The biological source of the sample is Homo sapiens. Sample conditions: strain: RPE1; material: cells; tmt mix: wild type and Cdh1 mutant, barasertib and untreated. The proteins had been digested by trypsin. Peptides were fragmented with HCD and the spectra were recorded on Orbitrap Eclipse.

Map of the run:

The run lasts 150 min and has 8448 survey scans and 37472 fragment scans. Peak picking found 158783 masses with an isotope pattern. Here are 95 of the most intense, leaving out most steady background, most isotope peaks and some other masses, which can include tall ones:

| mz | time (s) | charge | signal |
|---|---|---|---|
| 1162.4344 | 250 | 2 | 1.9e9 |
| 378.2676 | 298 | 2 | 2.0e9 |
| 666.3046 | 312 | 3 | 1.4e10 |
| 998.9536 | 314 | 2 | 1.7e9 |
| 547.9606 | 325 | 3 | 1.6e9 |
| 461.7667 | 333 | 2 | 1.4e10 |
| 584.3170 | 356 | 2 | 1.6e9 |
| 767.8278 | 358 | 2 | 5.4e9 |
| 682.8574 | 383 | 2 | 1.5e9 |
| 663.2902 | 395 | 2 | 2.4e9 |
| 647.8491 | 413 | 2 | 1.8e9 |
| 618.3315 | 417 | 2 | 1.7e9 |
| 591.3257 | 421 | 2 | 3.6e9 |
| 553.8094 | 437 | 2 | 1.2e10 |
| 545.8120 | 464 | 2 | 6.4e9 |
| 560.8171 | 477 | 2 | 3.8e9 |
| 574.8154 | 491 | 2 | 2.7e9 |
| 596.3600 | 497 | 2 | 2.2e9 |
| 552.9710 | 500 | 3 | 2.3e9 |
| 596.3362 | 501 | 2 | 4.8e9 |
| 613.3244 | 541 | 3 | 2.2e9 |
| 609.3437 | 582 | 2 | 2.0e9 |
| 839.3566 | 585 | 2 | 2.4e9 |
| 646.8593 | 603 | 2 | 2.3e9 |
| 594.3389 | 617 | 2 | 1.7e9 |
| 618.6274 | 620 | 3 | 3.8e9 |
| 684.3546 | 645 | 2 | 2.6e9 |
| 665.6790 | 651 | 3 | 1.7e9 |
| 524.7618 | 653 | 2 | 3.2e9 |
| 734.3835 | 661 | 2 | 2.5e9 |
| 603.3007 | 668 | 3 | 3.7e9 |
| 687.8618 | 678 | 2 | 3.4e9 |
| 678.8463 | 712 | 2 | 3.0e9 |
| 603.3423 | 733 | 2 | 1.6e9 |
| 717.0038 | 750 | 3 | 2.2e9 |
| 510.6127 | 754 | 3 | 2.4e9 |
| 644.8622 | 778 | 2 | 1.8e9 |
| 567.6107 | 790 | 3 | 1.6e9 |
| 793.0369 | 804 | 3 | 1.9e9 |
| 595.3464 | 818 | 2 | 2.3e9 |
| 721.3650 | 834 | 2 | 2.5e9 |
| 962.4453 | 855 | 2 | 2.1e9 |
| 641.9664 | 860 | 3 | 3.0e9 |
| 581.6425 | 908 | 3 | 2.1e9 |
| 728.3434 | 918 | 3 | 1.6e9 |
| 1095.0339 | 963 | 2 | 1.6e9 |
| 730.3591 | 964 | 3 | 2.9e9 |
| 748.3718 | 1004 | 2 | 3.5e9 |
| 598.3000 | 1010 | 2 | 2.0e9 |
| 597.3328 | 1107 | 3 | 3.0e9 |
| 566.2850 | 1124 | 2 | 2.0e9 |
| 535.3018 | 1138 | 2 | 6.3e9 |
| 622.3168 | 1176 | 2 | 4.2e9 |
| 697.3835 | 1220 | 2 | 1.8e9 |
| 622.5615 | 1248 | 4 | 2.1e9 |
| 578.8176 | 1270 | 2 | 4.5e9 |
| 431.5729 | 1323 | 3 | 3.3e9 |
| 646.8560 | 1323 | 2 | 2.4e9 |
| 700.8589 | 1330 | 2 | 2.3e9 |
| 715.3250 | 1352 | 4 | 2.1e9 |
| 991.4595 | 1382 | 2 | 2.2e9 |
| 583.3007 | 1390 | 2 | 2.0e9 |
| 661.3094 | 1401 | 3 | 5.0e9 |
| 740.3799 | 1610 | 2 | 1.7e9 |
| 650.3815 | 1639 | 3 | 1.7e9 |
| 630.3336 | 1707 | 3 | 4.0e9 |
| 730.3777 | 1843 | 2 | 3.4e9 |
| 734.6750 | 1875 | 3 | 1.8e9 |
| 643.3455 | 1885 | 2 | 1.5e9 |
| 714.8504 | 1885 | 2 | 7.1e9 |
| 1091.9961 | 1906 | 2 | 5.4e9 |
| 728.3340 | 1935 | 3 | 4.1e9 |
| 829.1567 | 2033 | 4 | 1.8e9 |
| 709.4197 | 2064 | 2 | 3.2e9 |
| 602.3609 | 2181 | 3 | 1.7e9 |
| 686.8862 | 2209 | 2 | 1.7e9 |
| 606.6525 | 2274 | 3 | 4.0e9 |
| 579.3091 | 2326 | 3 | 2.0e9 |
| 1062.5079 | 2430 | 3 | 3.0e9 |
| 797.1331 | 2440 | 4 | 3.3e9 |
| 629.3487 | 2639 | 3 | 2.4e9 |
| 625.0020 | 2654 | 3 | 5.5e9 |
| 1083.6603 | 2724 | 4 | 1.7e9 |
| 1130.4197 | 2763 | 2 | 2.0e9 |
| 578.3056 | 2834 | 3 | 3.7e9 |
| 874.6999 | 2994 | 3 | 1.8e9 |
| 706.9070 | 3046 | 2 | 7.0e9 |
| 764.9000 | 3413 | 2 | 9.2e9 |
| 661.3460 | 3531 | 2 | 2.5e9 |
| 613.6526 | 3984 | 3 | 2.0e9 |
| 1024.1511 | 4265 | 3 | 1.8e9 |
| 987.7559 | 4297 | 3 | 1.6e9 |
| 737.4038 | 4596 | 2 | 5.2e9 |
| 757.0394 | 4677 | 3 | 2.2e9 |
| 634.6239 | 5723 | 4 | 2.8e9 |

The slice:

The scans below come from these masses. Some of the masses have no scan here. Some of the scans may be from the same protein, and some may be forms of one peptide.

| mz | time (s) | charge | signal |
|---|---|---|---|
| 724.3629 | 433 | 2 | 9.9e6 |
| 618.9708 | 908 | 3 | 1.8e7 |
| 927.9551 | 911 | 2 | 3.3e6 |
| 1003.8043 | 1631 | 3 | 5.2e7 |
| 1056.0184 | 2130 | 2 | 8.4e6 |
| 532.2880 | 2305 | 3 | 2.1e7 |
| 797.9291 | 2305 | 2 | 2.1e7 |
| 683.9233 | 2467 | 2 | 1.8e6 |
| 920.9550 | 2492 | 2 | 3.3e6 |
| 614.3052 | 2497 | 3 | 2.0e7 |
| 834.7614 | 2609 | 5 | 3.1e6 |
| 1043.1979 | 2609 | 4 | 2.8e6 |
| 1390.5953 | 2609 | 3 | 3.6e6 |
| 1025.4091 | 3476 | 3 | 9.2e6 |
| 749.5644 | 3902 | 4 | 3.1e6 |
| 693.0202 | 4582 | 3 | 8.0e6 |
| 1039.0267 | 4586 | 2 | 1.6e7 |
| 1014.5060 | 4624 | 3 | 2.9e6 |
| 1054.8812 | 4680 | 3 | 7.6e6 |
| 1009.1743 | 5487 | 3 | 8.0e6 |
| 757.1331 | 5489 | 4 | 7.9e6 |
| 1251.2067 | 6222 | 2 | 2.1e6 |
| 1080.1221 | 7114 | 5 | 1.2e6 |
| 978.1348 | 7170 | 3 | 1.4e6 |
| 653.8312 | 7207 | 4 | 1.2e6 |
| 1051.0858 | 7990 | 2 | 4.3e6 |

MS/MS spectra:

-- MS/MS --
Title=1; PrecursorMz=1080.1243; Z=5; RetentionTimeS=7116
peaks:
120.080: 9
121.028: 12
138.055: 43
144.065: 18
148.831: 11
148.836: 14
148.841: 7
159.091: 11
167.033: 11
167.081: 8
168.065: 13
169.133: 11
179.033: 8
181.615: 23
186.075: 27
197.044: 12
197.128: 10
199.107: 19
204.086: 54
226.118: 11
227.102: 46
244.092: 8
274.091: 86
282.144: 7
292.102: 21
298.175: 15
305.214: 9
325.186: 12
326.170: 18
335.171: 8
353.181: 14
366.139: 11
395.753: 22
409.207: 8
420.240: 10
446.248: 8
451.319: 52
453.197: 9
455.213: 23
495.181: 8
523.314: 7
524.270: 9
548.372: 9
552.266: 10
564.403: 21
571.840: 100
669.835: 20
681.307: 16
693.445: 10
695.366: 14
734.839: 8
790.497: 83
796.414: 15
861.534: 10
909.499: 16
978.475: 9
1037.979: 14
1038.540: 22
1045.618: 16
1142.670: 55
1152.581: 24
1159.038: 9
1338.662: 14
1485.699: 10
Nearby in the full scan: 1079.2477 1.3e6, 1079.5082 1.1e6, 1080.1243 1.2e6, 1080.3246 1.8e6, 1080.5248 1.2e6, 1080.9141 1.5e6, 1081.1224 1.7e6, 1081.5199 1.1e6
Labelled peaks: none
Putative peptide: no confident match

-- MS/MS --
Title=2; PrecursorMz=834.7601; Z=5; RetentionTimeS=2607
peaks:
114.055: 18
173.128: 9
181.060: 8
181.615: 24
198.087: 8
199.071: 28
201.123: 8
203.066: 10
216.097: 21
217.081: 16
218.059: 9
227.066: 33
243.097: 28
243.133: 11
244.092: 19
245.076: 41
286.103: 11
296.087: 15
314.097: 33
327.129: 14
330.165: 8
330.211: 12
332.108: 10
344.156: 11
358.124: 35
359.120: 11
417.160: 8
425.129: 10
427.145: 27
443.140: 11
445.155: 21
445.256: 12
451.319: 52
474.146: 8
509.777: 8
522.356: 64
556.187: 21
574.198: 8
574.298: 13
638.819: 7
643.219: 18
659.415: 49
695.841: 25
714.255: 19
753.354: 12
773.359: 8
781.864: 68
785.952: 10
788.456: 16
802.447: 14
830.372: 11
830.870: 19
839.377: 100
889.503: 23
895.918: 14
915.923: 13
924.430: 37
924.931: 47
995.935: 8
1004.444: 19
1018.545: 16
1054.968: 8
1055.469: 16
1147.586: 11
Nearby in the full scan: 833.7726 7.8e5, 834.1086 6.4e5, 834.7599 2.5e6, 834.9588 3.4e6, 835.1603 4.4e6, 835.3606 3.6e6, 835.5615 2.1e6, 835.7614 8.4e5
Labelled peaks: 839.377 y12++, 781.864 y11++, 522.356 y2+, 451.319 y1+, 659.415 y3+, 924.931 y14++ 13C, 245.076 internal ED, 924.430 y14++, 358.124 b3+, 314.097 internal EDS-H2O, 227.066 internal ED-H2O, 199.071 internal SE-H2O, 243.097 b2+, 427.145 b4-H2O+, 695.841 y9++, 889.503 y5+, 556.187 b5-H2O+, 216.097 internal SQ, 445.155 b4+, 714.255 b7-H2O+, 830.870 y12-NH3++, 244.092 internal DQ, 1004.444 y15++, 114.055 b1+, 643.219 b6-H2O+, 217.081 internal SE, 1055.469 y16++ 13C, 1018.545 y6+, 788.456 y4+, 895.918 y13++, 915.923 y14-NH3++, 574.298 y7++, 330.211 y3++, 445.256 y5++, 753.354 y10++, 830.372 y12-H2O++, 243.133 internal LE, 1147.586 y7+, 359.120 internal DDQ, 344.156 internal SQQ, 332.108 internal EDS, 203.066 internal DS, 173.128 internal SL-CO, 218.059 internal C(cam)G, 995.935 y15-NH3++, 474.146 internal DDQD, 198.087 internal SQ-H2O, 574.198 b5+, 201.123 internal SL, 330.165 internal SLE, 417.160 a4+, 1054.968 y16++, 509.777 y6++, 638.819 y8++
Putative peptide: (ac)-AEDSESAASQQSLELDDQDTC(cam)GIDGDNEEETEHAK(tmtpro)
Match confidence: almost certain
Alternatives: -
Source protein: Glycylpeptide N-tetradecanoyltransferase 2 (NMT2, O60551)

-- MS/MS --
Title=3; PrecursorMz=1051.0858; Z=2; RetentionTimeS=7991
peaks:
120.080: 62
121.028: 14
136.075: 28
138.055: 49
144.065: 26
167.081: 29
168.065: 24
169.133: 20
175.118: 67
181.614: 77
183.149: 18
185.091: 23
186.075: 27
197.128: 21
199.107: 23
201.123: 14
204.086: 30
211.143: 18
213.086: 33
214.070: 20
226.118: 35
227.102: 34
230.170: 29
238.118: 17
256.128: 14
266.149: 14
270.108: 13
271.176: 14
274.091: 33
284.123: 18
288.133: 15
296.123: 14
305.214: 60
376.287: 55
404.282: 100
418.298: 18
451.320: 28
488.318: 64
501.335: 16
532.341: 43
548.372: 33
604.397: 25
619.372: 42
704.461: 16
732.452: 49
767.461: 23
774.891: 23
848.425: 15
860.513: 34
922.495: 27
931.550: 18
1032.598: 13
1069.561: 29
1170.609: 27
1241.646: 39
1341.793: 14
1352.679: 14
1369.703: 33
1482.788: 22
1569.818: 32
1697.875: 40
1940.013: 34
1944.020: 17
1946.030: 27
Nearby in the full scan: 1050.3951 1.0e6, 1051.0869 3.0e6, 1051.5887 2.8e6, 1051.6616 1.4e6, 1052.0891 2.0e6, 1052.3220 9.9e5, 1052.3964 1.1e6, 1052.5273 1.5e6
Labelled peaks: 404.282 b1+, 175.118 y1+, 488.318 y4+, 120.080 immonium F, 305.214 whole tag, 376.287 a1+, 732.452 b4+, 532.341 b2+, 619.372 b3+, 1697.875 y15+, 1241.646 y11+, 860.513 b5+, 1369.703 y12+, 1569.818 y14+, 1069.561 y9+, 1170.609 y10+, 922.495 y8+, 1482.788 y13+, 931.550 b6+, 704.461 a4+, 1352.679 y12-NH3+, 271.176 y2-NH3+, 201.123 internal SL, 1032.598 b7+
Putative peptide: (tmtpro)-VQSLQATFGTFESILR
Match confidence: almost certain
Alternatives: -
Source protein: Cytoskeleton-associated protein 4 (CKAP4, Q07065)

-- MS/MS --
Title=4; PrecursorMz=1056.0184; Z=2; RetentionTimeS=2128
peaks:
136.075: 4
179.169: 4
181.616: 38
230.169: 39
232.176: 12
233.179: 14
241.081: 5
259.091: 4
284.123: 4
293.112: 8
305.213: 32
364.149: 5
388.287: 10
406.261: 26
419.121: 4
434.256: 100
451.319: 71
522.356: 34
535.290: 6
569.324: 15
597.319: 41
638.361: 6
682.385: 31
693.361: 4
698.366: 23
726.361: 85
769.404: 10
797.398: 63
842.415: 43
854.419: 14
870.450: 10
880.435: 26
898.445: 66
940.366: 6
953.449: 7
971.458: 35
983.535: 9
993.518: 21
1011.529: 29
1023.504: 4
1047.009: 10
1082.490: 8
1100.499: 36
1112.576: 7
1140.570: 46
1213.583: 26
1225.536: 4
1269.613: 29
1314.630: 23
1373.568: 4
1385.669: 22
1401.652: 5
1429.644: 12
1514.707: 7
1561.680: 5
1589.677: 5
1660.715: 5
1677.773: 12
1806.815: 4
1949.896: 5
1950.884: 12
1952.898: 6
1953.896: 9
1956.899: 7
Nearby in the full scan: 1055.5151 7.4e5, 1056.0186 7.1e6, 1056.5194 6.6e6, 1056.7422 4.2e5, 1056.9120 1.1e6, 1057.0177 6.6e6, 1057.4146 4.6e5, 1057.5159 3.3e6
Labelled peaks: 434.256 b1+, 726.361 b3+, 451.319 y1+, 898.445 b5+, 797.398 b4+, 1140.570 b7+, 842.415 y4+, 597.319 b2+, 1100.499 y6+, 971.458 y5+, 522.356 y2+, 305.213 whole tag, 682.385 y3+, 1269.613 b8+, 1011.529 b6+, 880.435 b5-H2O+, 1213.583 y7+, 406.261 a1+, 1314.630 y8+, 698.366 a3+, 1385.669 y9+, 993.518 b6-H2O+, 569.324 a2+, 1677.773 y11+, 1429.644 b9+, 769.404 a4+, 870.450 a5+, 1047.009 p-H2O++, 983.535 a6+, 1082.490 y6-H2O+, 293.112 internal YE, 953.449 y5-H2O+, 1112.576 a7+, 1514.707 y10+, 241.081 internal EE-H2O, 1589.677 b10+, 1401.652 a9+, 364.149 internal YEA, 1660.715 b11+, 1561.680 a10+, 136.075 immonium Y, 419.121 internal EEC(cam), 259.091 internal EE
Putative peptide: (tmtpro)-EYEATLEEC(cam)C(cam)AK(tmtpro)
Match confidence: almost certain
Alternatives: -
Source protein: Albumin (ALB, P02769, Bos taurus), a common contaminant

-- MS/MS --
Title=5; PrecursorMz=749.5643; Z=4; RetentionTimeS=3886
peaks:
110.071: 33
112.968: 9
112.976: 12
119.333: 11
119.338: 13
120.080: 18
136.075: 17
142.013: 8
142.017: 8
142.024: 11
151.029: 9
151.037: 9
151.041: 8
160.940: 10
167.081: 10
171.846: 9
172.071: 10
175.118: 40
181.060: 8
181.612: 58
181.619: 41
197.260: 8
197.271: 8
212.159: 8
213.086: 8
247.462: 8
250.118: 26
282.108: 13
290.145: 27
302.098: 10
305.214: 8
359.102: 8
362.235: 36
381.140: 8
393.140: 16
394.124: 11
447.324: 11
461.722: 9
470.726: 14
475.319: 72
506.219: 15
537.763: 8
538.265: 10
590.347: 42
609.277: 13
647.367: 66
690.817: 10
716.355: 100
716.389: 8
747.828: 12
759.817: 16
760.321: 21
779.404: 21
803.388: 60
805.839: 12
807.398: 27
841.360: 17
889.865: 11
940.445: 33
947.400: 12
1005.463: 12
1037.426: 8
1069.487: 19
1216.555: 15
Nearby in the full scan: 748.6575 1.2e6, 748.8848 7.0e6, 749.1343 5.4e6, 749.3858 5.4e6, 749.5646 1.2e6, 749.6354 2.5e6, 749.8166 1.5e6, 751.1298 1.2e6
Labelled peaks: 716.355 y6+, 475.319 b2+, 647.367 b4+, 803.388 y7+, 590.347 b3+, 175.118 y1+, 362.235 b1+, 110.071 immonium H, 940.445 y8+, 807.398 b5+, 290.145 y2+, 779.404 a5+, 1069.487 y9+, 120.080 immonium F, 136.075 immonium Y, 506.219 y4+, 1216.555 y10+, 470.726 y8++, 747.828 y12++, 1005.463 b7-H3PO4+, 889.865 y15-NH3++, 447.324 a2+, 394.124 internal DDY, 302.098 internal DAD, 461.722 y8-H2O++, 305.214 whole tag, 213.086 internal PD
Putative peptide: (tmtpro)-GLN(deam)GC(cam)ES(ph)PDADDYFEHSPLSEDR
Match confidence: highly likely
Alternatives: -
Source protein: Isoform MEFA of Myocyte-specific enhancer factor 2A (MEF2A, Q02078-2)

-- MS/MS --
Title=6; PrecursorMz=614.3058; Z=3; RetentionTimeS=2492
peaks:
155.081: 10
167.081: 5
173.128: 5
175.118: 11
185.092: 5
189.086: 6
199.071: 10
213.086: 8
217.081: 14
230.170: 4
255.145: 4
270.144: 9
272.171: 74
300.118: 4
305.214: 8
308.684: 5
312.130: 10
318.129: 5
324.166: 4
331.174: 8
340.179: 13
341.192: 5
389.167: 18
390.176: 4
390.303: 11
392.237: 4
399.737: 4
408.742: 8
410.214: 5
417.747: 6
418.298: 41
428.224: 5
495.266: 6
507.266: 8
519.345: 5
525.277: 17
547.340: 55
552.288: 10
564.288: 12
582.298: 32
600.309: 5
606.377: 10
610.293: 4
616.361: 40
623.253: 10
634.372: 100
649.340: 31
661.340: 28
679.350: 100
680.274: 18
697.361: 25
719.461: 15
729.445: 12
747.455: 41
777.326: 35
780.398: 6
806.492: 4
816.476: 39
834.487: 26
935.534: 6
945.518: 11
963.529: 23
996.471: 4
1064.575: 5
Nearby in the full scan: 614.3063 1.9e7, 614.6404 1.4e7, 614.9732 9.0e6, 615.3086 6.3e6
Labelled peaks: 679.350 y7-H3PO4+, 634.372 b3+, 272.171 y2+, 547.340 b2+, 747.455 b4+, 418.298 b1+, 616.361 b3-H2O+, 816.476 b5-H2O+, 777.326 y7+, 582.298 y6-H3PO4+, 834.487 b5+, 963.529 b6+, 389.167 y7++, 680.274 y6+, 525.277 y5-H3PO4+, 719.461 a4+, 217.081 internal ES, 340.179 y7-H3PO4++, 729.445 b4-H2O+, 390.303 a1+, 175.118 y1+, 945.518 b6-H2O+, 606.377 a3+, 623.253 y5+, 312.130 y5++, 155.081 internal PG, 199.071 internal ES-H2O, 305.214 whole tag, 935.534 a6+, 189.086 internal ES-CO, 780.398 y8-H3PO4+, 428.224 y4-H3PO4+, 341.192 y3-H3PO4+, 1064.575 b7+, 519.345 a2+, 318.129 internal SET, 185.092 internal PS, 167.081 internal PS-H2O, 806.492 a5+, 255.145 y2-NH3+, 996.471 y10-H3PO4+, 300.118 internal SET-H2O
Putative peptide: (tmtpro)-LESLSETPGPSS(ph)PR
Match confidence: almost certain
Alternatives: -
Source protein: Rho guanine nucleotide exchange factor 5 (ARHGEF5, Q12774)

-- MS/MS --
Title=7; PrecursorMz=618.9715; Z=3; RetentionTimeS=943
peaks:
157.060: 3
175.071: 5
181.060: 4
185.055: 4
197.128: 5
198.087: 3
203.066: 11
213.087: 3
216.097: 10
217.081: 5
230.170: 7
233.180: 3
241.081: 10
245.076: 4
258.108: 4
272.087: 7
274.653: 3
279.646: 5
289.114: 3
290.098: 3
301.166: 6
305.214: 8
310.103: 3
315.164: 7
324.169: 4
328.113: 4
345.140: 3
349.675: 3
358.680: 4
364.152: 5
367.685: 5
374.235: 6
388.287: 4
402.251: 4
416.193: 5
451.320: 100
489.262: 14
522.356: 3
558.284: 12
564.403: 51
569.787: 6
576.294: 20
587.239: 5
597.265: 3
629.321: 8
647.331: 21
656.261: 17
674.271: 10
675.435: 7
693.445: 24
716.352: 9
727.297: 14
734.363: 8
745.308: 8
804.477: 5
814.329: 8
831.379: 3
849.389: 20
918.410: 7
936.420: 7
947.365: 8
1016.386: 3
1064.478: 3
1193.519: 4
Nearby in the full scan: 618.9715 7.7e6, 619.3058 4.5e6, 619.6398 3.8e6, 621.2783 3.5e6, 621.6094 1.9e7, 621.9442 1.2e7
Labelled peaks: 451.320 y1+, 564.403 y2+, 693.445 y3+, 647.331 b4-H3PO4+, 576.294 b3-H3PO4+, 849.389 b6-H3PO4+, 656.261 b3-H2O+, 727.297 b4-H2O+, 489.262 b2-H3PO4+, 203.066 internal DS, 674.271 b3+, 216.097 internal SQ, 734.363 b5-H3PO4+, 305.214 whole tag, 947.365 b6+, 745.308 b4+, 814.329 b5-H2O+, 272.087 internal SDS-H2O, 936.420 b7-H3PO4+, 675.435 y3-H2O+, 804.477 y4-NH3+, 175.071 internal DS-CO, 587.239 b2+, 258.108 internal QE, 1193.519 b9-H3PO4+, 185.055 internal DS-H2O, 402.251 y4-H2O++, 290.098 internal SDS, 1016.386 b7-H2O+, 198.087 internal SQ-H2O, 345.140 internal SQE, 1064.478 b8-H3PO4+
Putative peptide: (tmtpro)-S(ph)DSASDSQEIK(tmtpro)
Match confidence: almost certain
Alternatives: -
Source protein: Glycylpeptide N-tetradecanoyltransferase 2 (NMT2, O60551)

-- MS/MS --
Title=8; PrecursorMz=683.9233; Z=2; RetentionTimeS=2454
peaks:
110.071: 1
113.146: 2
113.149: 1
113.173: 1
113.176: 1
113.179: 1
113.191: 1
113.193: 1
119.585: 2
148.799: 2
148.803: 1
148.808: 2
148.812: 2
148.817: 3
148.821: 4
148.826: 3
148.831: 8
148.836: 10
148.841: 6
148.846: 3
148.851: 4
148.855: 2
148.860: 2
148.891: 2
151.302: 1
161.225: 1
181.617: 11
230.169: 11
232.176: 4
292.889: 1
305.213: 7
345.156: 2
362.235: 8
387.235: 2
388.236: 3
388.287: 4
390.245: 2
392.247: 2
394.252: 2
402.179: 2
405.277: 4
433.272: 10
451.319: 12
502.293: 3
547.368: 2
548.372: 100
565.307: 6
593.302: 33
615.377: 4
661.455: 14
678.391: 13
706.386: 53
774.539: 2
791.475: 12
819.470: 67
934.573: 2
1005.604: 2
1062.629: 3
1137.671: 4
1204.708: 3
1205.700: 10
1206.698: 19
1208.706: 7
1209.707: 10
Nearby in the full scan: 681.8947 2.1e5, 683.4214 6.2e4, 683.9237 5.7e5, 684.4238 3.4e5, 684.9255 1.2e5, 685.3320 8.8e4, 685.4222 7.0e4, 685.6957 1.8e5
Labelled peaks: 548.372 y2+, 819.470 b5+, 706.386 b4+, 593.302 b3+, 661.455 y3+, 678.391 a4+, 791.475 a5+, 451.319 y1+, 433.272 b2+, 362.235 b1+, 305.213 whole tag, 565.307 a3+, 405.277 a2+, 774.539 y4+, 934.573 y5+, 345.156 internal AC(cam)L, 1005.604 y6+
Putative peptide: (tmtpro)-GAC(cam)LLPK(tmtpro)
Match confidence: almost certain
Alternatives: -
Source protein: Albumin (ALB, P02769, Bos taurus), a common contaminant

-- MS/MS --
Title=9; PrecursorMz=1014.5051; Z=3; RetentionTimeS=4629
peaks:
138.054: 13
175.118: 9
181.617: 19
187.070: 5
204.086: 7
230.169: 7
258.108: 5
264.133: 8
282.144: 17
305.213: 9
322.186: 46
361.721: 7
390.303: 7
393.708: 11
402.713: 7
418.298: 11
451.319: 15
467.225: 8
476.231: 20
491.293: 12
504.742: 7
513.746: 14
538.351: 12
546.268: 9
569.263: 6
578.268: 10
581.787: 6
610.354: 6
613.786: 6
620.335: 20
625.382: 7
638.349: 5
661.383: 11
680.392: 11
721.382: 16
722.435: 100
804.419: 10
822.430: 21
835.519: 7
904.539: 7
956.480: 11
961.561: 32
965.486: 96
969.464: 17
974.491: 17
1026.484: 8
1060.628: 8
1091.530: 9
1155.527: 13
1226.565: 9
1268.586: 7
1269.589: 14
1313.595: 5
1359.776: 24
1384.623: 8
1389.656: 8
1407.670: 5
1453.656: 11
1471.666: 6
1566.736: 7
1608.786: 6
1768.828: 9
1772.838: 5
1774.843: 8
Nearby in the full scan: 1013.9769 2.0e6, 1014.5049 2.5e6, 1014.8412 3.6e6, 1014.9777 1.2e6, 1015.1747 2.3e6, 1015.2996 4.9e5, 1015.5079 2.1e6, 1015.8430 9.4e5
Labelled peaks: 722.435 y4+, 961.561 y7-H3PO4+, 1359.776 y11-H3PO4+, 822.430 b4+, 620.335 b2+, 969.464 b5+, 721.382 b3+, 451.319 y1+, 1155.527 b7+, 538.351 y2+, 491.293 b1+, 1453.656 b11-H2O+, 680.392 y11-H3PO4++, 804.419 b4-H2O+, 1226.565 b8+, 305.213 whole tag, 1091.530 b7-CH4SO+, 1026.484 b6+, 1060.628 y8-H3PO4+, 1384.623 b10+, 904.539 y6-H3PO4+, 625.382 y3+, 835.519 y5+, 361.721 y4++, 1566.736 b12-H2O+, 1471.666 b11+, 1313.595 b9+, 258.108 internal GEA, 187.070 internal GE, 1407.670 b11-CH4SO+
Putative peptide: (tmtpro)-WETTM(ox)GEASASIPTTVGS(ph)LPSSK(tmtpro)
Match confidence: almost certain
Alternatives: -
Source protein: Hamartin (TSC1, Q92574)

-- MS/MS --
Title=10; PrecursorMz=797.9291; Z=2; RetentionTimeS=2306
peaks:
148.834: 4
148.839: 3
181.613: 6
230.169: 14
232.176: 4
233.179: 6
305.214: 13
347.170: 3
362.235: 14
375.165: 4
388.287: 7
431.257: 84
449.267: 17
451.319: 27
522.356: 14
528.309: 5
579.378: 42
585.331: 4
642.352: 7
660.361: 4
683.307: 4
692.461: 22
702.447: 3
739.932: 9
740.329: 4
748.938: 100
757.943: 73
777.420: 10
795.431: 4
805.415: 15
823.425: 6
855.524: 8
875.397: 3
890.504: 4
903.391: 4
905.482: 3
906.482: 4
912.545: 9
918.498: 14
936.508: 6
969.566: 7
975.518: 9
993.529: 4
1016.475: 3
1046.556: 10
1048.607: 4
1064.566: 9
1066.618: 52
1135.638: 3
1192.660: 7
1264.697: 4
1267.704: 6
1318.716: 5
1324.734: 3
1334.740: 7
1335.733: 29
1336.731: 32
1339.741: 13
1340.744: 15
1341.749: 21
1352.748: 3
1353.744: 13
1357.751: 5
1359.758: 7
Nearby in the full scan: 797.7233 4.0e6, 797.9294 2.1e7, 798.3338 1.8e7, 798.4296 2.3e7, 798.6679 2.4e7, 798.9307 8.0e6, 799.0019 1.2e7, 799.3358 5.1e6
Labelled peaks: 748.938 p-H3PO4++, 431.257 b2-H3PO4+, 1066.618 y8+, 579.378 y3+, 451.319 y1+, 692.461 y4+, 805.415 b6-H3PO4+, 362.235 b1+, 918.498 b7-H3PO4+, 522.356 y2+, 305.214 whole tag, 1046.556 b9-H3PO4+, 912.545 y6+, 975.518 b8-H3PO4+, 855.524 y5+, 969.566 y7+, 642.352 b5-H3PO4+, 528.309 b3-H3PO4+, 585.331 b4-H3PO4+, 903.391 b6+, 683.307 b4+, 740.329 b5+, 375.165 internal PGGY, 875.397 a6+, 1016.475 b7+, 1135.638 y9-H3PO4+
Putative peptide: (tmtpro)-GS(ph)PGGYLGAK(tmtpro)
Match confidence: almost certain
Alternatives: -
Source protein: Glycylpeptide N-tetradecanoyltransferase 2 (NMT2, O60551)

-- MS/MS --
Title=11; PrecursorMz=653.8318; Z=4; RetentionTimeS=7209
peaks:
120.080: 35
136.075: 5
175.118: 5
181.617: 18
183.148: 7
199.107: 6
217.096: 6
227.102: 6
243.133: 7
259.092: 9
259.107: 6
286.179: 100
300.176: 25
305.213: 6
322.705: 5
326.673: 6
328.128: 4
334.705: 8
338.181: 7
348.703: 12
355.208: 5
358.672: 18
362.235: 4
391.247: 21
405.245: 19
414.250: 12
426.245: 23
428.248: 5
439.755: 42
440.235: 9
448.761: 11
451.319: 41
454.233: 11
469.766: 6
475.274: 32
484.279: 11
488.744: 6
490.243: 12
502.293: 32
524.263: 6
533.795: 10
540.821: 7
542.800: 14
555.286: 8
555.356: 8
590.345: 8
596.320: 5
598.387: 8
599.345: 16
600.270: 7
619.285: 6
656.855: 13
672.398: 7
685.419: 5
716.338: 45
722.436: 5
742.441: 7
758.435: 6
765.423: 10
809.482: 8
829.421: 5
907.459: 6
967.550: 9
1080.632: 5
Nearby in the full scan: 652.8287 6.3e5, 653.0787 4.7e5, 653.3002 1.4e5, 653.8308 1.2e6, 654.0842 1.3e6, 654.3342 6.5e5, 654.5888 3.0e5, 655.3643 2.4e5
Labelled peaks: 716.338 y6+, 120.080 immonium F, 502.293 b3-H3PO4+, 426.245 y4-CH4SO+, 358.672 y6++, 599.345 b4-H3PO4+, 490.243 y4+, 765.423 y7-CH4SO+, 967.550 b8-H3PO4+, 809.482 b6-H3PO4+, 555.286 y5-CH4SO+, 600.270 b3+, 907.459 b6+, 305.213 whole tag, 619.285 y5+, 326.673 y6-CH4SO++, 355.208 y3-CH4SO+, 1080.632 b9-H3PO4+, 175.118 y1+, 829.421 y7+, 362.235 b1+
Putative peptide: (tmtpro)-GAS(ph)PPISAIEEFSIIPEAPM(ox)R
Match confidence: almost certain
Alternatives: -
Source protein: Rho guanine nucleotide exchange factor 5 (ARHGEF5, Q12774) (or a close relative)

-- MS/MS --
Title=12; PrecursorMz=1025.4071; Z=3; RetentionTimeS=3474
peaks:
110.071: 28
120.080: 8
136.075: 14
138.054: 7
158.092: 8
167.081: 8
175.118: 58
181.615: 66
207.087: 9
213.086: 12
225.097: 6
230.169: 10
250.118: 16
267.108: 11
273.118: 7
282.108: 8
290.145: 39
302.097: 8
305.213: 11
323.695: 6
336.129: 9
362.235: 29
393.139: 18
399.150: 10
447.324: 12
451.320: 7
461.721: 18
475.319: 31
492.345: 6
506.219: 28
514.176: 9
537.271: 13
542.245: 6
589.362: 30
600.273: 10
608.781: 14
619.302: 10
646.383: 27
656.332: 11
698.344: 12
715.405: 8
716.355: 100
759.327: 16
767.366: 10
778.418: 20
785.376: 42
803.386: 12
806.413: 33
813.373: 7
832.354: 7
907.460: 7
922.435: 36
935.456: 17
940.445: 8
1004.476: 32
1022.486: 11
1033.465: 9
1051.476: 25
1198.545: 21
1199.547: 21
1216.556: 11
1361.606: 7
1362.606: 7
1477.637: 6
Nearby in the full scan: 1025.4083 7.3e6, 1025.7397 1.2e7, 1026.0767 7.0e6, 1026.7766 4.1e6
Against scan 5, this peptide measures about 78.97 Da heavier. Shared peaks include scan 5's b1+, b2+, y1+, y2+, y4+ and y6+.
Labelled peaks: 716.355 y6+, 175.118 y1+, 785.376 y7-H3PO4+, 290.145 y2+, 922.435 y8-H3PO4+, 806.413 b5+, 1004.476 b7-H3PO4+, 475.319 b2+, 589.362 b3+, 362.235 b1+, 110.071 immonium H, 506.219 y4+, 646.383 b4+, 1051.476 y9-H3PO4+, 1199.547 y10-H3PO4+ 13C, 1198.545 y10-H3PO4+, 778.418 a5+, 461.721 y8-H3PO4++, 935.456 b6+, 136.075 immonium Y, 447.324 a2+, 213.086 internal PD, 698.344 y6-H2O+, 305.213 whole tag, 1216.556 b9-H3PO4+, 267.108 internal EH, 399.150 internal PDAD, 619.302 y5+, 514.176 internal PDADD, 120.080 immonium F, 302.097 internal DAD, 158.092 y1-NH3+, 1362.606 y11-H3PO4+ 13C, 907.460 a6+, 273.118 y2-NH3+, 1361.606 y11-H3PO4+, 542.245 internal PLSED
Putative peptide: (tmtpro)-GLNGC(cam)ES(ph)PDADDYFEHS(ph)PLSEDR
Match confidence: almost certain
Alternatives: -
Source protein: Isoform MEFA of Myocyte-specific enhancer factor 2A (MEF2A, Q02078-2)

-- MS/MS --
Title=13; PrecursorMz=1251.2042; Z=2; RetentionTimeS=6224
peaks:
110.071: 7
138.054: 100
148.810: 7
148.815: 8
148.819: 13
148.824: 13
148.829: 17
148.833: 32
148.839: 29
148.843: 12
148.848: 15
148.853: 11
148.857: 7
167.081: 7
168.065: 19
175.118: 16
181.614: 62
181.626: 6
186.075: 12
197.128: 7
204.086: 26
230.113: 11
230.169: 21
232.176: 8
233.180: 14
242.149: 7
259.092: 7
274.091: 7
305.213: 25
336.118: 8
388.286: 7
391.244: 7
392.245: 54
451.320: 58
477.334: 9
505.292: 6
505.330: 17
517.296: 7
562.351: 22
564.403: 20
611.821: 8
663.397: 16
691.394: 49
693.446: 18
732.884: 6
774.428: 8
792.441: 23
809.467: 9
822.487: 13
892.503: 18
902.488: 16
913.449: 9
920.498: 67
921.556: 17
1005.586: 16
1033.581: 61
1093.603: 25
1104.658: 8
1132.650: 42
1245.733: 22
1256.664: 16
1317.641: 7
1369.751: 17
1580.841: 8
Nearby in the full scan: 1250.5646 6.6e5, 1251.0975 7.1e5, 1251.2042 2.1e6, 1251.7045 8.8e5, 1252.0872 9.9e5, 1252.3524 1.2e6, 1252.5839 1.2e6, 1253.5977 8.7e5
Labelled peaks: 920.498 b6+, 1033.581 b7+, 451.320 y1+, 392.245 b1+, 691.394 b4+, 1132.650 b8+, 305.213 whole tag, 1093.603 y7+, 792.441 b5+, 1245.733 b9+, 562.351 b3+, 564.403 y2+, 892.503 a6+, 693.446 y3+, 1369.751 y9+, 921.556 y5+, 505.330 b2+, 1256.664 y8+, 902.488 b6-H2O+, 663.397 a4+, 1005.586 a7+, 822.487 y4+, 230.113 internal TQ, 477.334 a2+, 774.428 b5-H2O+, 336.118 internal YGD, 1580.841 b12+, 1104.658 a8+, 242.149 internal QL, 259.092 internal EE
Putative peptide: (tmtpro)-SLGETQLVLYGDVEELK(tmtpro)
Match confidence: almost certain
Alternatives: -
Source protein: Cytoskeleton-associated protein 4 (CKAP4, Q07065)

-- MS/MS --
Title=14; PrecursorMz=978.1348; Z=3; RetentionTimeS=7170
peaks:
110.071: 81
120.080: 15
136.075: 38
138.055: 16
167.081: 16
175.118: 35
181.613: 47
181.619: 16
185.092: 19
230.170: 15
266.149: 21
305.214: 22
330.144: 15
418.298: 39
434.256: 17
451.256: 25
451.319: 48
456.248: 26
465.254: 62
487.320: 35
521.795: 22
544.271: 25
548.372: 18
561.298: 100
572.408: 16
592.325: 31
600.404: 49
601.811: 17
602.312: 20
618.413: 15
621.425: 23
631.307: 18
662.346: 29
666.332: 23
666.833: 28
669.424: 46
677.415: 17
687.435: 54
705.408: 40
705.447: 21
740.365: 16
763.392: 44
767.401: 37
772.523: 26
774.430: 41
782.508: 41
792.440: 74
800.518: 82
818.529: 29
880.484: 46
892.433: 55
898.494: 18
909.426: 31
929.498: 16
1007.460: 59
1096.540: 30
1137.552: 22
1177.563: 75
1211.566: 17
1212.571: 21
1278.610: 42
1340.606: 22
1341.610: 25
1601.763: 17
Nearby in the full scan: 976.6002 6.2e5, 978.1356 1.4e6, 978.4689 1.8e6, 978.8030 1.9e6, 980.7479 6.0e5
Labelled peaks: 561.298 y5+, 800.518 b5-H3PO4+, 1177.563 y11+, 1007.460 y9+, 892.433 y8+, 687.435 b4-H3PO4+, 600.404 b3-H3PO4+, 880.484 b5-H2O+, 763.392 y7+, 1278.610 y12+, 418.298 b1+, 136.075 immonium Y, 767.401 b4-H2O+, 487.320 b2-H3PO4+, 175.118 y1+, 662.346 y6+, 544.271 y5-NH3+, 305.214 whole tag, 185.092 internal PS, 898.494 b5+, 167.081 internal PS-H2O
Putative peptide: (tmtpro)-LS(ph)ISLPSYES(ph)LTGLDETTPTSTR
Match confidence: less likely
Alternatives: (tmtpro)-LS(ph)ISLPS(ph)YESLTGLDETTPTSTR, less likely; (tmtpro)-LS(ph)ISLPSY(ph)ESLTGLDETTPTSTR, less likely
These differ only in where the modification sits.
Source protein: Transmembrane protein 51 (TMEM51, Q9NW97)
Probably co-isolated: (tmtpro)-ETGLSHLC(cam)EFIEDC(cam)EFTVLATR/3 at m/z 977.81, with 592.325 b3+, 705.408 b4+, 792.440 b5+, 929.498 b6+, 1096.540 y9+, 1211.566 y10+, 1340.606 y11+

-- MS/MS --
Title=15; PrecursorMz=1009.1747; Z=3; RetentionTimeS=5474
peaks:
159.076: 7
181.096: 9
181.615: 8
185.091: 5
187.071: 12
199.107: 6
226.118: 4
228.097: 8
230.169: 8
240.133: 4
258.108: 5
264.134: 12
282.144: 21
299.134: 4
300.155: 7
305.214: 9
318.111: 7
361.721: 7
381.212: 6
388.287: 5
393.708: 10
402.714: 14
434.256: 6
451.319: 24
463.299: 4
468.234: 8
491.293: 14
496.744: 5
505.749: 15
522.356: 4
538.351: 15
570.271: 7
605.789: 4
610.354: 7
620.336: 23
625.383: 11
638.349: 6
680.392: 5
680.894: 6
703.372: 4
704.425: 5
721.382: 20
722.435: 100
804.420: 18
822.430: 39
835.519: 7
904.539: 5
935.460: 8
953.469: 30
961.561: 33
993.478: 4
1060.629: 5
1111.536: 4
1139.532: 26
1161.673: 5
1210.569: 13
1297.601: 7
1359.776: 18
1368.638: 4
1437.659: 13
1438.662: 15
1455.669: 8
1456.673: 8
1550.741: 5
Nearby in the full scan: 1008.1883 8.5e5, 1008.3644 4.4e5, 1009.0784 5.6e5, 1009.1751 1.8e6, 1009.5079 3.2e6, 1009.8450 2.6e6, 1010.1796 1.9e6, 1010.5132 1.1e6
Relative to scan 9, the neutral mass is about 15.99 Da lighter. Recurring here: that scan's b3+, b4+, y1+, y2+, y3+, y4+, y4++ and y5+. Shifted by that mass: that scan's b5+ to 953.469, b7+ to 1139.532, b8+ to 1210.569, b9+ to 1297.601, b10+ to 1368.638.
Labelled peaks: 722.435 y4+, 822.430 b4+, 961.561 y7-H3PO4+, 953.469 b5+, 1139.532 b7+, 451.319 y1+, 620.336 b2+, 282.144 internal PTT-H2O, 721.382 b3+, 1359.776 y11-H3PO4+, 804.420 b4-H2O+, 1438.662 b11-H2O+ 13C, 538.351 y2+, 491.293 b1+, 1210.569 b8+, 1437.659 b11-H2O+, 187.071 internal GE, 625.383 y3+, 305.214 whole tag, 181.096 internal PT-H2O, 1456.673 b11+ 13C, 1455.669 b11+, 935.460 b5-H2O+, 159.076 internal AS, 1297.601 b9+, 300.155 internal PTT, 318.111 internal MGE, 361.721 y4++, 835.519 y5+, 680.894 y11-H3PO4++ 13C, 199.107 internal PT, 904.539 y6-H3PO4+, 1060.629 y8-H3PO4+, 258.108 internal GEA, 185.091 internal PS, 704.425 y4-H2O+, 1550.741 b12-H2O+, 1161.673 y9-H3PO4+, 680.392 y11-H3PO4++, 703.372 b3-H2O+, 1368.638 b10+, 463.299 a1+, 1111.536 a7+
Putative peptide: (tmtpro)-WETTMGEASASIPTTVGS(ph)LPSSK(tmtpro)
Match confidence: almost certain
Alternatives: -
Source protein: Hamartin (TSC1, Q92574)

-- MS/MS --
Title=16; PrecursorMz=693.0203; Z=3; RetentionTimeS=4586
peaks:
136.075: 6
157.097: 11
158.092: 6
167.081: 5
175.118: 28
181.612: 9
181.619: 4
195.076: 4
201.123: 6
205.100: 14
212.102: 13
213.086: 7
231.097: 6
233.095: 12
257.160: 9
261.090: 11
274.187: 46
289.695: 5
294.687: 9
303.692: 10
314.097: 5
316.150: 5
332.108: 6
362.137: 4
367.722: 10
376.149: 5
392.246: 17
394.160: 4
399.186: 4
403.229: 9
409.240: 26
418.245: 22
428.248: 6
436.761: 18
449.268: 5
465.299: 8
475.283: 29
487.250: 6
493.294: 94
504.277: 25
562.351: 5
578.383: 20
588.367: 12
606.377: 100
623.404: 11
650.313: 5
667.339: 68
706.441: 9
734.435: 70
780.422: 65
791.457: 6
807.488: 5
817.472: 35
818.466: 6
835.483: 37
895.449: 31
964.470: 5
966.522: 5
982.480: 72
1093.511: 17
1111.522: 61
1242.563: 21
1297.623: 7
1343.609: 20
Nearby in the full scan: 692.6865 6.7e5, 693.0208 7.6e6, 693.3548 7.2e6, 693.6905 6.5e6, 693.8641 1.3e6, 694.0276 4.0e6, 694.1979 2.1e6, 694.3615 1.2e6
Labelled peaks: 606.377 b3+, 493.294 b2+, 982.480 y8+, 734.435 b4+, 667.339 y5+, 780.422 y6+, 1111.522 y9+, 274.187 y2+, 835.483 b5+, 817.472 b5-H2O+, 895.449 y7+, 475.283 b2-H2O+, 175.118 y1+, 504.277 y4+, 1242.563 y10+, 578.383 a3+, 1343.609 y11+, 392.246 b1+, 1093.511 y9-H2O+, 205.100 internal TM-CO, 588.367 b3-H2O+, 233.095 internal TM, 261.090 internal ME, 257.160 y2-NH3+, 706.441 a4+, 403.229 y3+, 465.299 a2+, 1297.623 b9+, 213.086 internal TE-H2O, 231.097 internal TE, 332.108 internal ESD, 487.250 y4-NH3+, 158.092 y1-NH3+, 136.075 immonium Y, 964.470 y8-H2O+, 376.149 internal YTE-H2O, 314.097 internal ESD-H2O, 966.522 b6+, 807.488 a5+, 316.150 internal SDI, 650.313 y5-NH3+, 394.160 internal YTE, 362.137 internal TME
Putative peptide: (tmtpro)-STLQTMESDIYTEVR
Match confidence: almost certain
Alternatives: -
Source protein: Cytoskeleton-associated protein 4 (CKAP4, Q07065)

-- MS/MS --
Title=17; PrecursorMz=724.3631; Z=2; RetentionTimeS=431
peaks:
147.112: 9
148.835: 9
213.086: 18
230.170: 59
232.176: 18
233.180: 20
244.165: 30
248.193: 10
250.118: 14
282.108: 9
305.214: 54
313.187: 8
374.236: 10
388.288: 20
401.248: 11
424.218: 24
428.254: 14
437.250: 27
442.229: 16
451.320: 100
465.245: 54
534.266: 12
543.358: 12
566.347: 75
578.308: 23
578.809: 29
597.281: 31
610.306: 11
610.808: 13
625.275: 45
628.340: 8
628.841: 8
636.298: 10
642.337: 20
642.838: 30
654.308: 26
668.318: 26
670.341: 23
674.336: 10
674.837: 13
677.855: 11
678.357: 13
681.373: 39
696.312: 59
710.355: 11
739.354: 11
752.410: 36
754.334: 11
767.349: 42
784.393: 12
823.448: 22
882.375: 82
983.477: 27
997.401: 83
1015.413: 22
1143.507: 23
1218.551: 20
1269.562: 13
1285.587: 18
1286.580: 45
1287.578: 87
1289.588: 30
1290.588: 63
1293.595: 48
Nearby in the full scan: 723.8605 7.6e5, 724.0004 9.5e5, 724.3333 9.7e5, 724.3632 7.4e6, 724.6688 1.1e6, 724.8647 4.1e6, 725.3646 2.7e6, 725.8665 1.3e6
Labelled peaks: 451.320 y1+, 997.401 b6+, 882.375 b5+, 566.347 y2+, 696.312 b3+, 305.214 whole tag, 465.245 b1+, 625.275 b2+, 767.349 b4+, 681.373 y3+, 752.410 y4+, 597.281 a2+, 437.250 a1+, 983.477 y6+, 668.318 a3+, 823.448 y5+, 739.354 a4+
Putative peptide: (tmtpro)-C(cam)C(cam)AADDK(tmtpro)
Match confidence: almost certain
Alternatives: -
Source protein: Albumin (ALB, P02769, Bos taurus), a common contaminant

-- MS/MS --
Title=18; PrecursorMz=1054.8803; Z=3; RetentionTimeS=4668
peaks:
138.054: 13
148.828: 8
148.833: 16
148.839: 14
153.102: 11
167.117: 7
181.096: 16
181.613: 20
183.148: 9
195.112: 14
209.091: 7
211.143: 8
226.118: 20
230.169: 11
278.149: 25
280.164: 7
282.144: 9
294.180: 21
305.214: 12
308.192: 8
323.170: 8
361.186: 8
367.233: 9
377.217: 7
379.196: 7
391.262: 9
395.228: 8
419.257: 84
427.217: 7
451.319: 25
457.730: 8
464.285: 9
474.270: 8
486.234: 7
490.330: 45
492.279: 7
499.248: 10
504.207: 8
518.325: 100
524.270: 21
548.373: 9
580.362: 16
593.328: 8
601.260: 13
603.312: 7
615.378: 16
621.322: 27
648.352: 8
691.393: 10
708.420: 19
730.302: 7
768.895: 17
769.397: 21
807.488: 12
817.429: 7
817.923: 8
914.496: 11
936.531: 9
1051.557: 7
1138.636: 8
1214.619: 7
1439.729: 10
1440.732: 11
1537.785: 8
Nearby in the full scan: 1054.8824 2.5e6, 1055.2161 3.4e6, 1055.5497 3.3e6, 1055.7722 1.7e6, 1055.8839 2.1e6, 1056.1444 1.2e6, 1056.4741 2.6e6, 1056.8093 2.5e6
Labelled peaks: 518.325 b2+, 419.257 b1+, 490.330 a2+, 621.322 internal PPPSIE, 451.319 y1+, 294.180 internal VPP, 524.270 internal PPSIE, 769.397 y10++ 13C, 226.118 internal PQ, 708.420 y3+, 768.895 y10++, 615.378 b3+, 580.362 y2+, 195.112 internal PP, 601.260 internal PPQYD, 305.214 whole tag, 807.488 y4+, 1440.732 y9+ 13C, 691.393 y3-NH3+, 1439.729 y9+, 282.144 internal PPS, 183.148 internal PL-CO, 936.531 y5+, 391.262 a1+, 504.207 internal PQYD, 395.228 internal PPSI, 211.143 internal PL, 323.170 internal PPQ, 1138.636 b8+, 817.923 y11++ 13C, 486.234 internal PPQY, 730.302 internal PPQYDE, 1214.619 y7+, 1051.557 y6+, 167.117 internal PP-CO, 817.429 y11++, 427.217 internal PSIE, 379.196 internal PPPS, 492.279 internal PPPSI
Putative peptide: (tmtpro)-NVPPPSIEPLT(ph)PPPQYDEVQEK(tmtpro)
Match confidence: more likely than not
Alternatives: (tmtpro)-NVPPPS(ph)IEPLTPPPQYDEVQEK(tmtpro), less likely
These differ only in where the modification sits.
Source protein: Transmembrane protein 51 (TMEM51, Q9NW97)

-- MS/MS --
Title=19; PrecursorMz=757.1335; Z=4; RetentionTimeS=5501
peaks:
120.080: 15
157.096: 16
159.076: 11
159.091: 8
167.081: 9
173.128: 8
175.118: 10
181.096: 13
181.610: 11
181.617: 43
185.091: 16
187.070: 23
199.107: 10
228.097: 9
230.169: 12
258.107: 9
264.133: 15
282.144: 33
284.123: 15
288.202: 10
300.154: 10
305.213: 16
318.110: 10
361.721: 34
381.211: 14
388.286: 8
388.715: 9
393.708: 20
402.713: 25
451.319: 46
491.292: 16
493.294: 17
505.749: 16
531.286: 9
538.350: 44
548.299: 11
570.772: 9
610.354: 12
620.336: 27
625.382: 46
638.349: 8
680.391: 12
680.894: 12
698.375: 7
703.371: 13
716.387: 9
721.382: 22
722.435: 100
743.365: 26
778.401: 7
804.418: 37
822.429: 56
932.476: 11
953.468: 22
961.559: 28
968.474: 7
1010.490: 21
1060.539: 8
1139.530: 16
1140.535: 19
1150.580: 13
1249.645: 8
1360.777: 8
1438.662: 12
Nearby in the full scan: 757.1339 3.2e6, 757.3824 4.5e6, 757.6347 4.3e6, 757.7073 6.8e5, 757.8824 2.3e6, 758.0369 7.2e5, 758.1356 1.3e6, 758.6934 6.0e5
Same neutral mass as scan 15, at another charge and at about the same time. Shared peaks include that scan's b4+, b5+, b7+, y1+, y2+, y3+, y4+ and y4++.
Labelled peaks: 722.435 y4+, 822.429 b4+, 625.382 y3+, 451.319 y1+, 538.350 y2+, 804.418 b4-H2O+, 361.721 y4++, 282.144 internal PTT-H2O, 961.559 y7-H3PO4+, 620.336 b2+, 187.070 internal GE, 721.382 b3+, 953.468 b5+, 1010.490 b6+, 1140.535 b7+ 13C, 305.213 whole tag, 491.292 b1+, 1139.530 b7+, 185.091 internal PS, 157.096 internal VG, 703.371 b3-H2O+, 181.096 internal PT-H2O, 680.894 y11-H3PO4++ 13C, 680.391 y11-H3PO4++, 159.076 internal AS, 300.154 internal PTT, 318.110 internal MGE, 199.107 internal PT, 167.081 internal PS-H2O, 258.107 internal GEA, 159.091 immonium W
Putative peptide: (tmtpro)-WETTMGEASASIPTTVGS(ph)LPSSK(tmtpro)
Match confidence: more likely than not
Alternatives: (tmtpro)-WETTMGEASASIPTT(ph)VGSLPSSK(tmtpro), less likely; (tmtpro)-WETTMGEASASIPT(ph)TVGSLPSSK(tmtpro), less likely
These differ only in where the modification sits.
Source protein: Hamartin (TSC1, Q92574)

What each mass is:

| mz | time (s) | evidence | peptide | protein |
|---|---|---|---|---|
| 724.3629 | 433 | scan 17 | (tmtpro)-C(cam)C(cam)AADDK(tmtpro) | ALB of Bos taurus, a contaminant |
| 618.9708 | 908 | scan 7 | (tmtpro)-S(ph)DSASDSQEIK(tmtpro) | NMT2 |
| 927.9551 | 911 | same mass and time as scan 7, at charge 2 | (tmtpro)-S(ph)DSASDSQEIK(tmtpro) | NMT2 |
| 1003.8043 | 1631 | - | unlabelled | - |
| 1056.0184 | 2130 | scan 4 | (tmtpro)-EYEATLEEC(cam)C(cam)AK(tmtpro) | ALB of Bos taurus, a contaminant |
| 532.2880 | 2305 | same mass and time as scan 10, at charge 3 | (tmtpro)-GS(ph)PGGYLGAK(tmtpro) | NMT2 |
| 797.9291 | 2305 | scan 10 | (tmtpro)-GS(ph)PGGYLGAK(tmtpro) | NMT2 |
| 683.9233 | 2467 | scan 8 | (tmtpro)-GAC(cam)LLPK(tmtpro) | ALB of Bos taurus, a contaminant |
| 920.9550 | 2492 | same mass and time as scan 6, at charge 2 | (tmtpro)-LESLSETPGPSS(ph)PR | ARHGEF5 |
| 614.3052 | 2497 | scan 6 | (tmtpro)-LESLSETPGPSS(ph)PR | ARHGEF5 |
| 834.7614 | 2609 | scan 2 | (ac)-AEDSESAASQQSLELDDQDTC(cam)GIDGDNEEETEHAK(tmtpro) | NMT2 |
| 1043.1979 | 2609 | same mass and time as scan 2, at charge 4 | (ac)-AEDSESAASQQSLELDDQDTC(cam)GIDGDNEEETEHAK(tmtpro) | NMT2 |
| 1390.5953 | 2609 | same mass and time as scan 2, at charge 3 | (ac)-AEDSESAASQQSLELDDQDTC(cam)GIDGDNEEETEHAK(tmtpro) | NMT2 |
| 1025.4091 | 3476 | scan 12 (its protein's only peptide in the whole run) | (tmtpro)-GLNGC(cam)ES(ph)PDADDYFEHS(ph)PLSEDR | MEF2A (rests on one peptide) |
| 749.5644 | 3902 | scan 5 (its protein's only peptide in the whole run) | (tmtpro)-GLN(deam)GC(cam)ES(ph)PDADDYFEHSPLSEDR | MEF2A (rests on one peptide) |
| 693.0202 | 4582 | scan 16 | (tmtpro)-STLQTMESDIYTEVR | CKAP4 |
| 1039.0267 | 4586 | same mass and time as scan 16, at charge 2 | (tmtpro)-STLQTMESDIYTEVR | CKAP4 |
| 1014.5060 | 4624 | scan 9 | (tmtpro)-WETTM(ox)GEASASIPTTVGS(ph)LPSSK(tmtpro) | TSC1 |
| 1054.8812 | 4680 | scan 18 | (tmtpro)-NVPPPSIEPLT(ph)PPPQYDEVQEK(tmtpro) (site uncertain) | TMEM51 |
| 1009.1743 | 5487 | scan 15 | (tmtpro)-WETTMGEASASIPTTVGS(ph)LPSSK(tmtpro) | TSC1 |
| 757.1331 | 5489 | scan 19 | (tmtpro)-WETTMGEASASIPTTVGS(ph)LPSSK(tmtpro) (site uncertain) | TSC1 |
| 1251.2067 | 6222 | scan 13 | (tmtpro)-SLGETQLVLYGDVEELK(tmtpro) | CKAP4 |
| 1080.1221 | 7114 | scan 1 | unlabelled | - |
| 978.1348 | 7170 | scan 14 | (tmtpro)-LS(ph)ISLPSYES(ph)LTGLDETTPTSTR (site uncertain) | TMEM51 |
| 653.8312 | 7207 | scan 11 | (tmtpro)-GAS(ph)PPISAIEEFSIIPEAPM(ox)R | ARHGEF5 (or a close relative) |
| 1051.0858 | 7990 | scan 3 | (tmtpro)-VQSLQATFGTFESILR | CKAP4 |

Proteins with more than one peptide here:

- Scans 2, 7 and 10: 3 peptides of Glycylpeptide N-tetradecanoyltransferase 2 (NMT2, O60551). These scans cover residues 2-46 and 66-76 of its 498 residues.
- Scans 3, 13 and 16: 3 peptides of Cytoskeleton-associated protein 4 (CKAP4, Q07065). These scans cover residues 162-177, 312-326 and 474-490 of its 602 residues.
- Scans 4, 8 and 17: 3 peptides of Albumin (ALB, P02769, Bos taurus), a common contaminant. These scans cover residues 198-204, 375-386 and 581-587 of its 607 residues.
- Scans 6 and 11: 2 peptides of Rho guanine nucleotide exchange factor 5 (ARHGEF5, Q12774). These scans cover residues 9-29 and 1115-1128 of its 1597 residues. 1 of the peptides could also come from a close relative.
- Scans 14 and 18: 2 peptides of Transmembrane protein 51 (TMEM51, Q9NW97). These scans cover residues 154-176 and 224-245 of its 253 residues.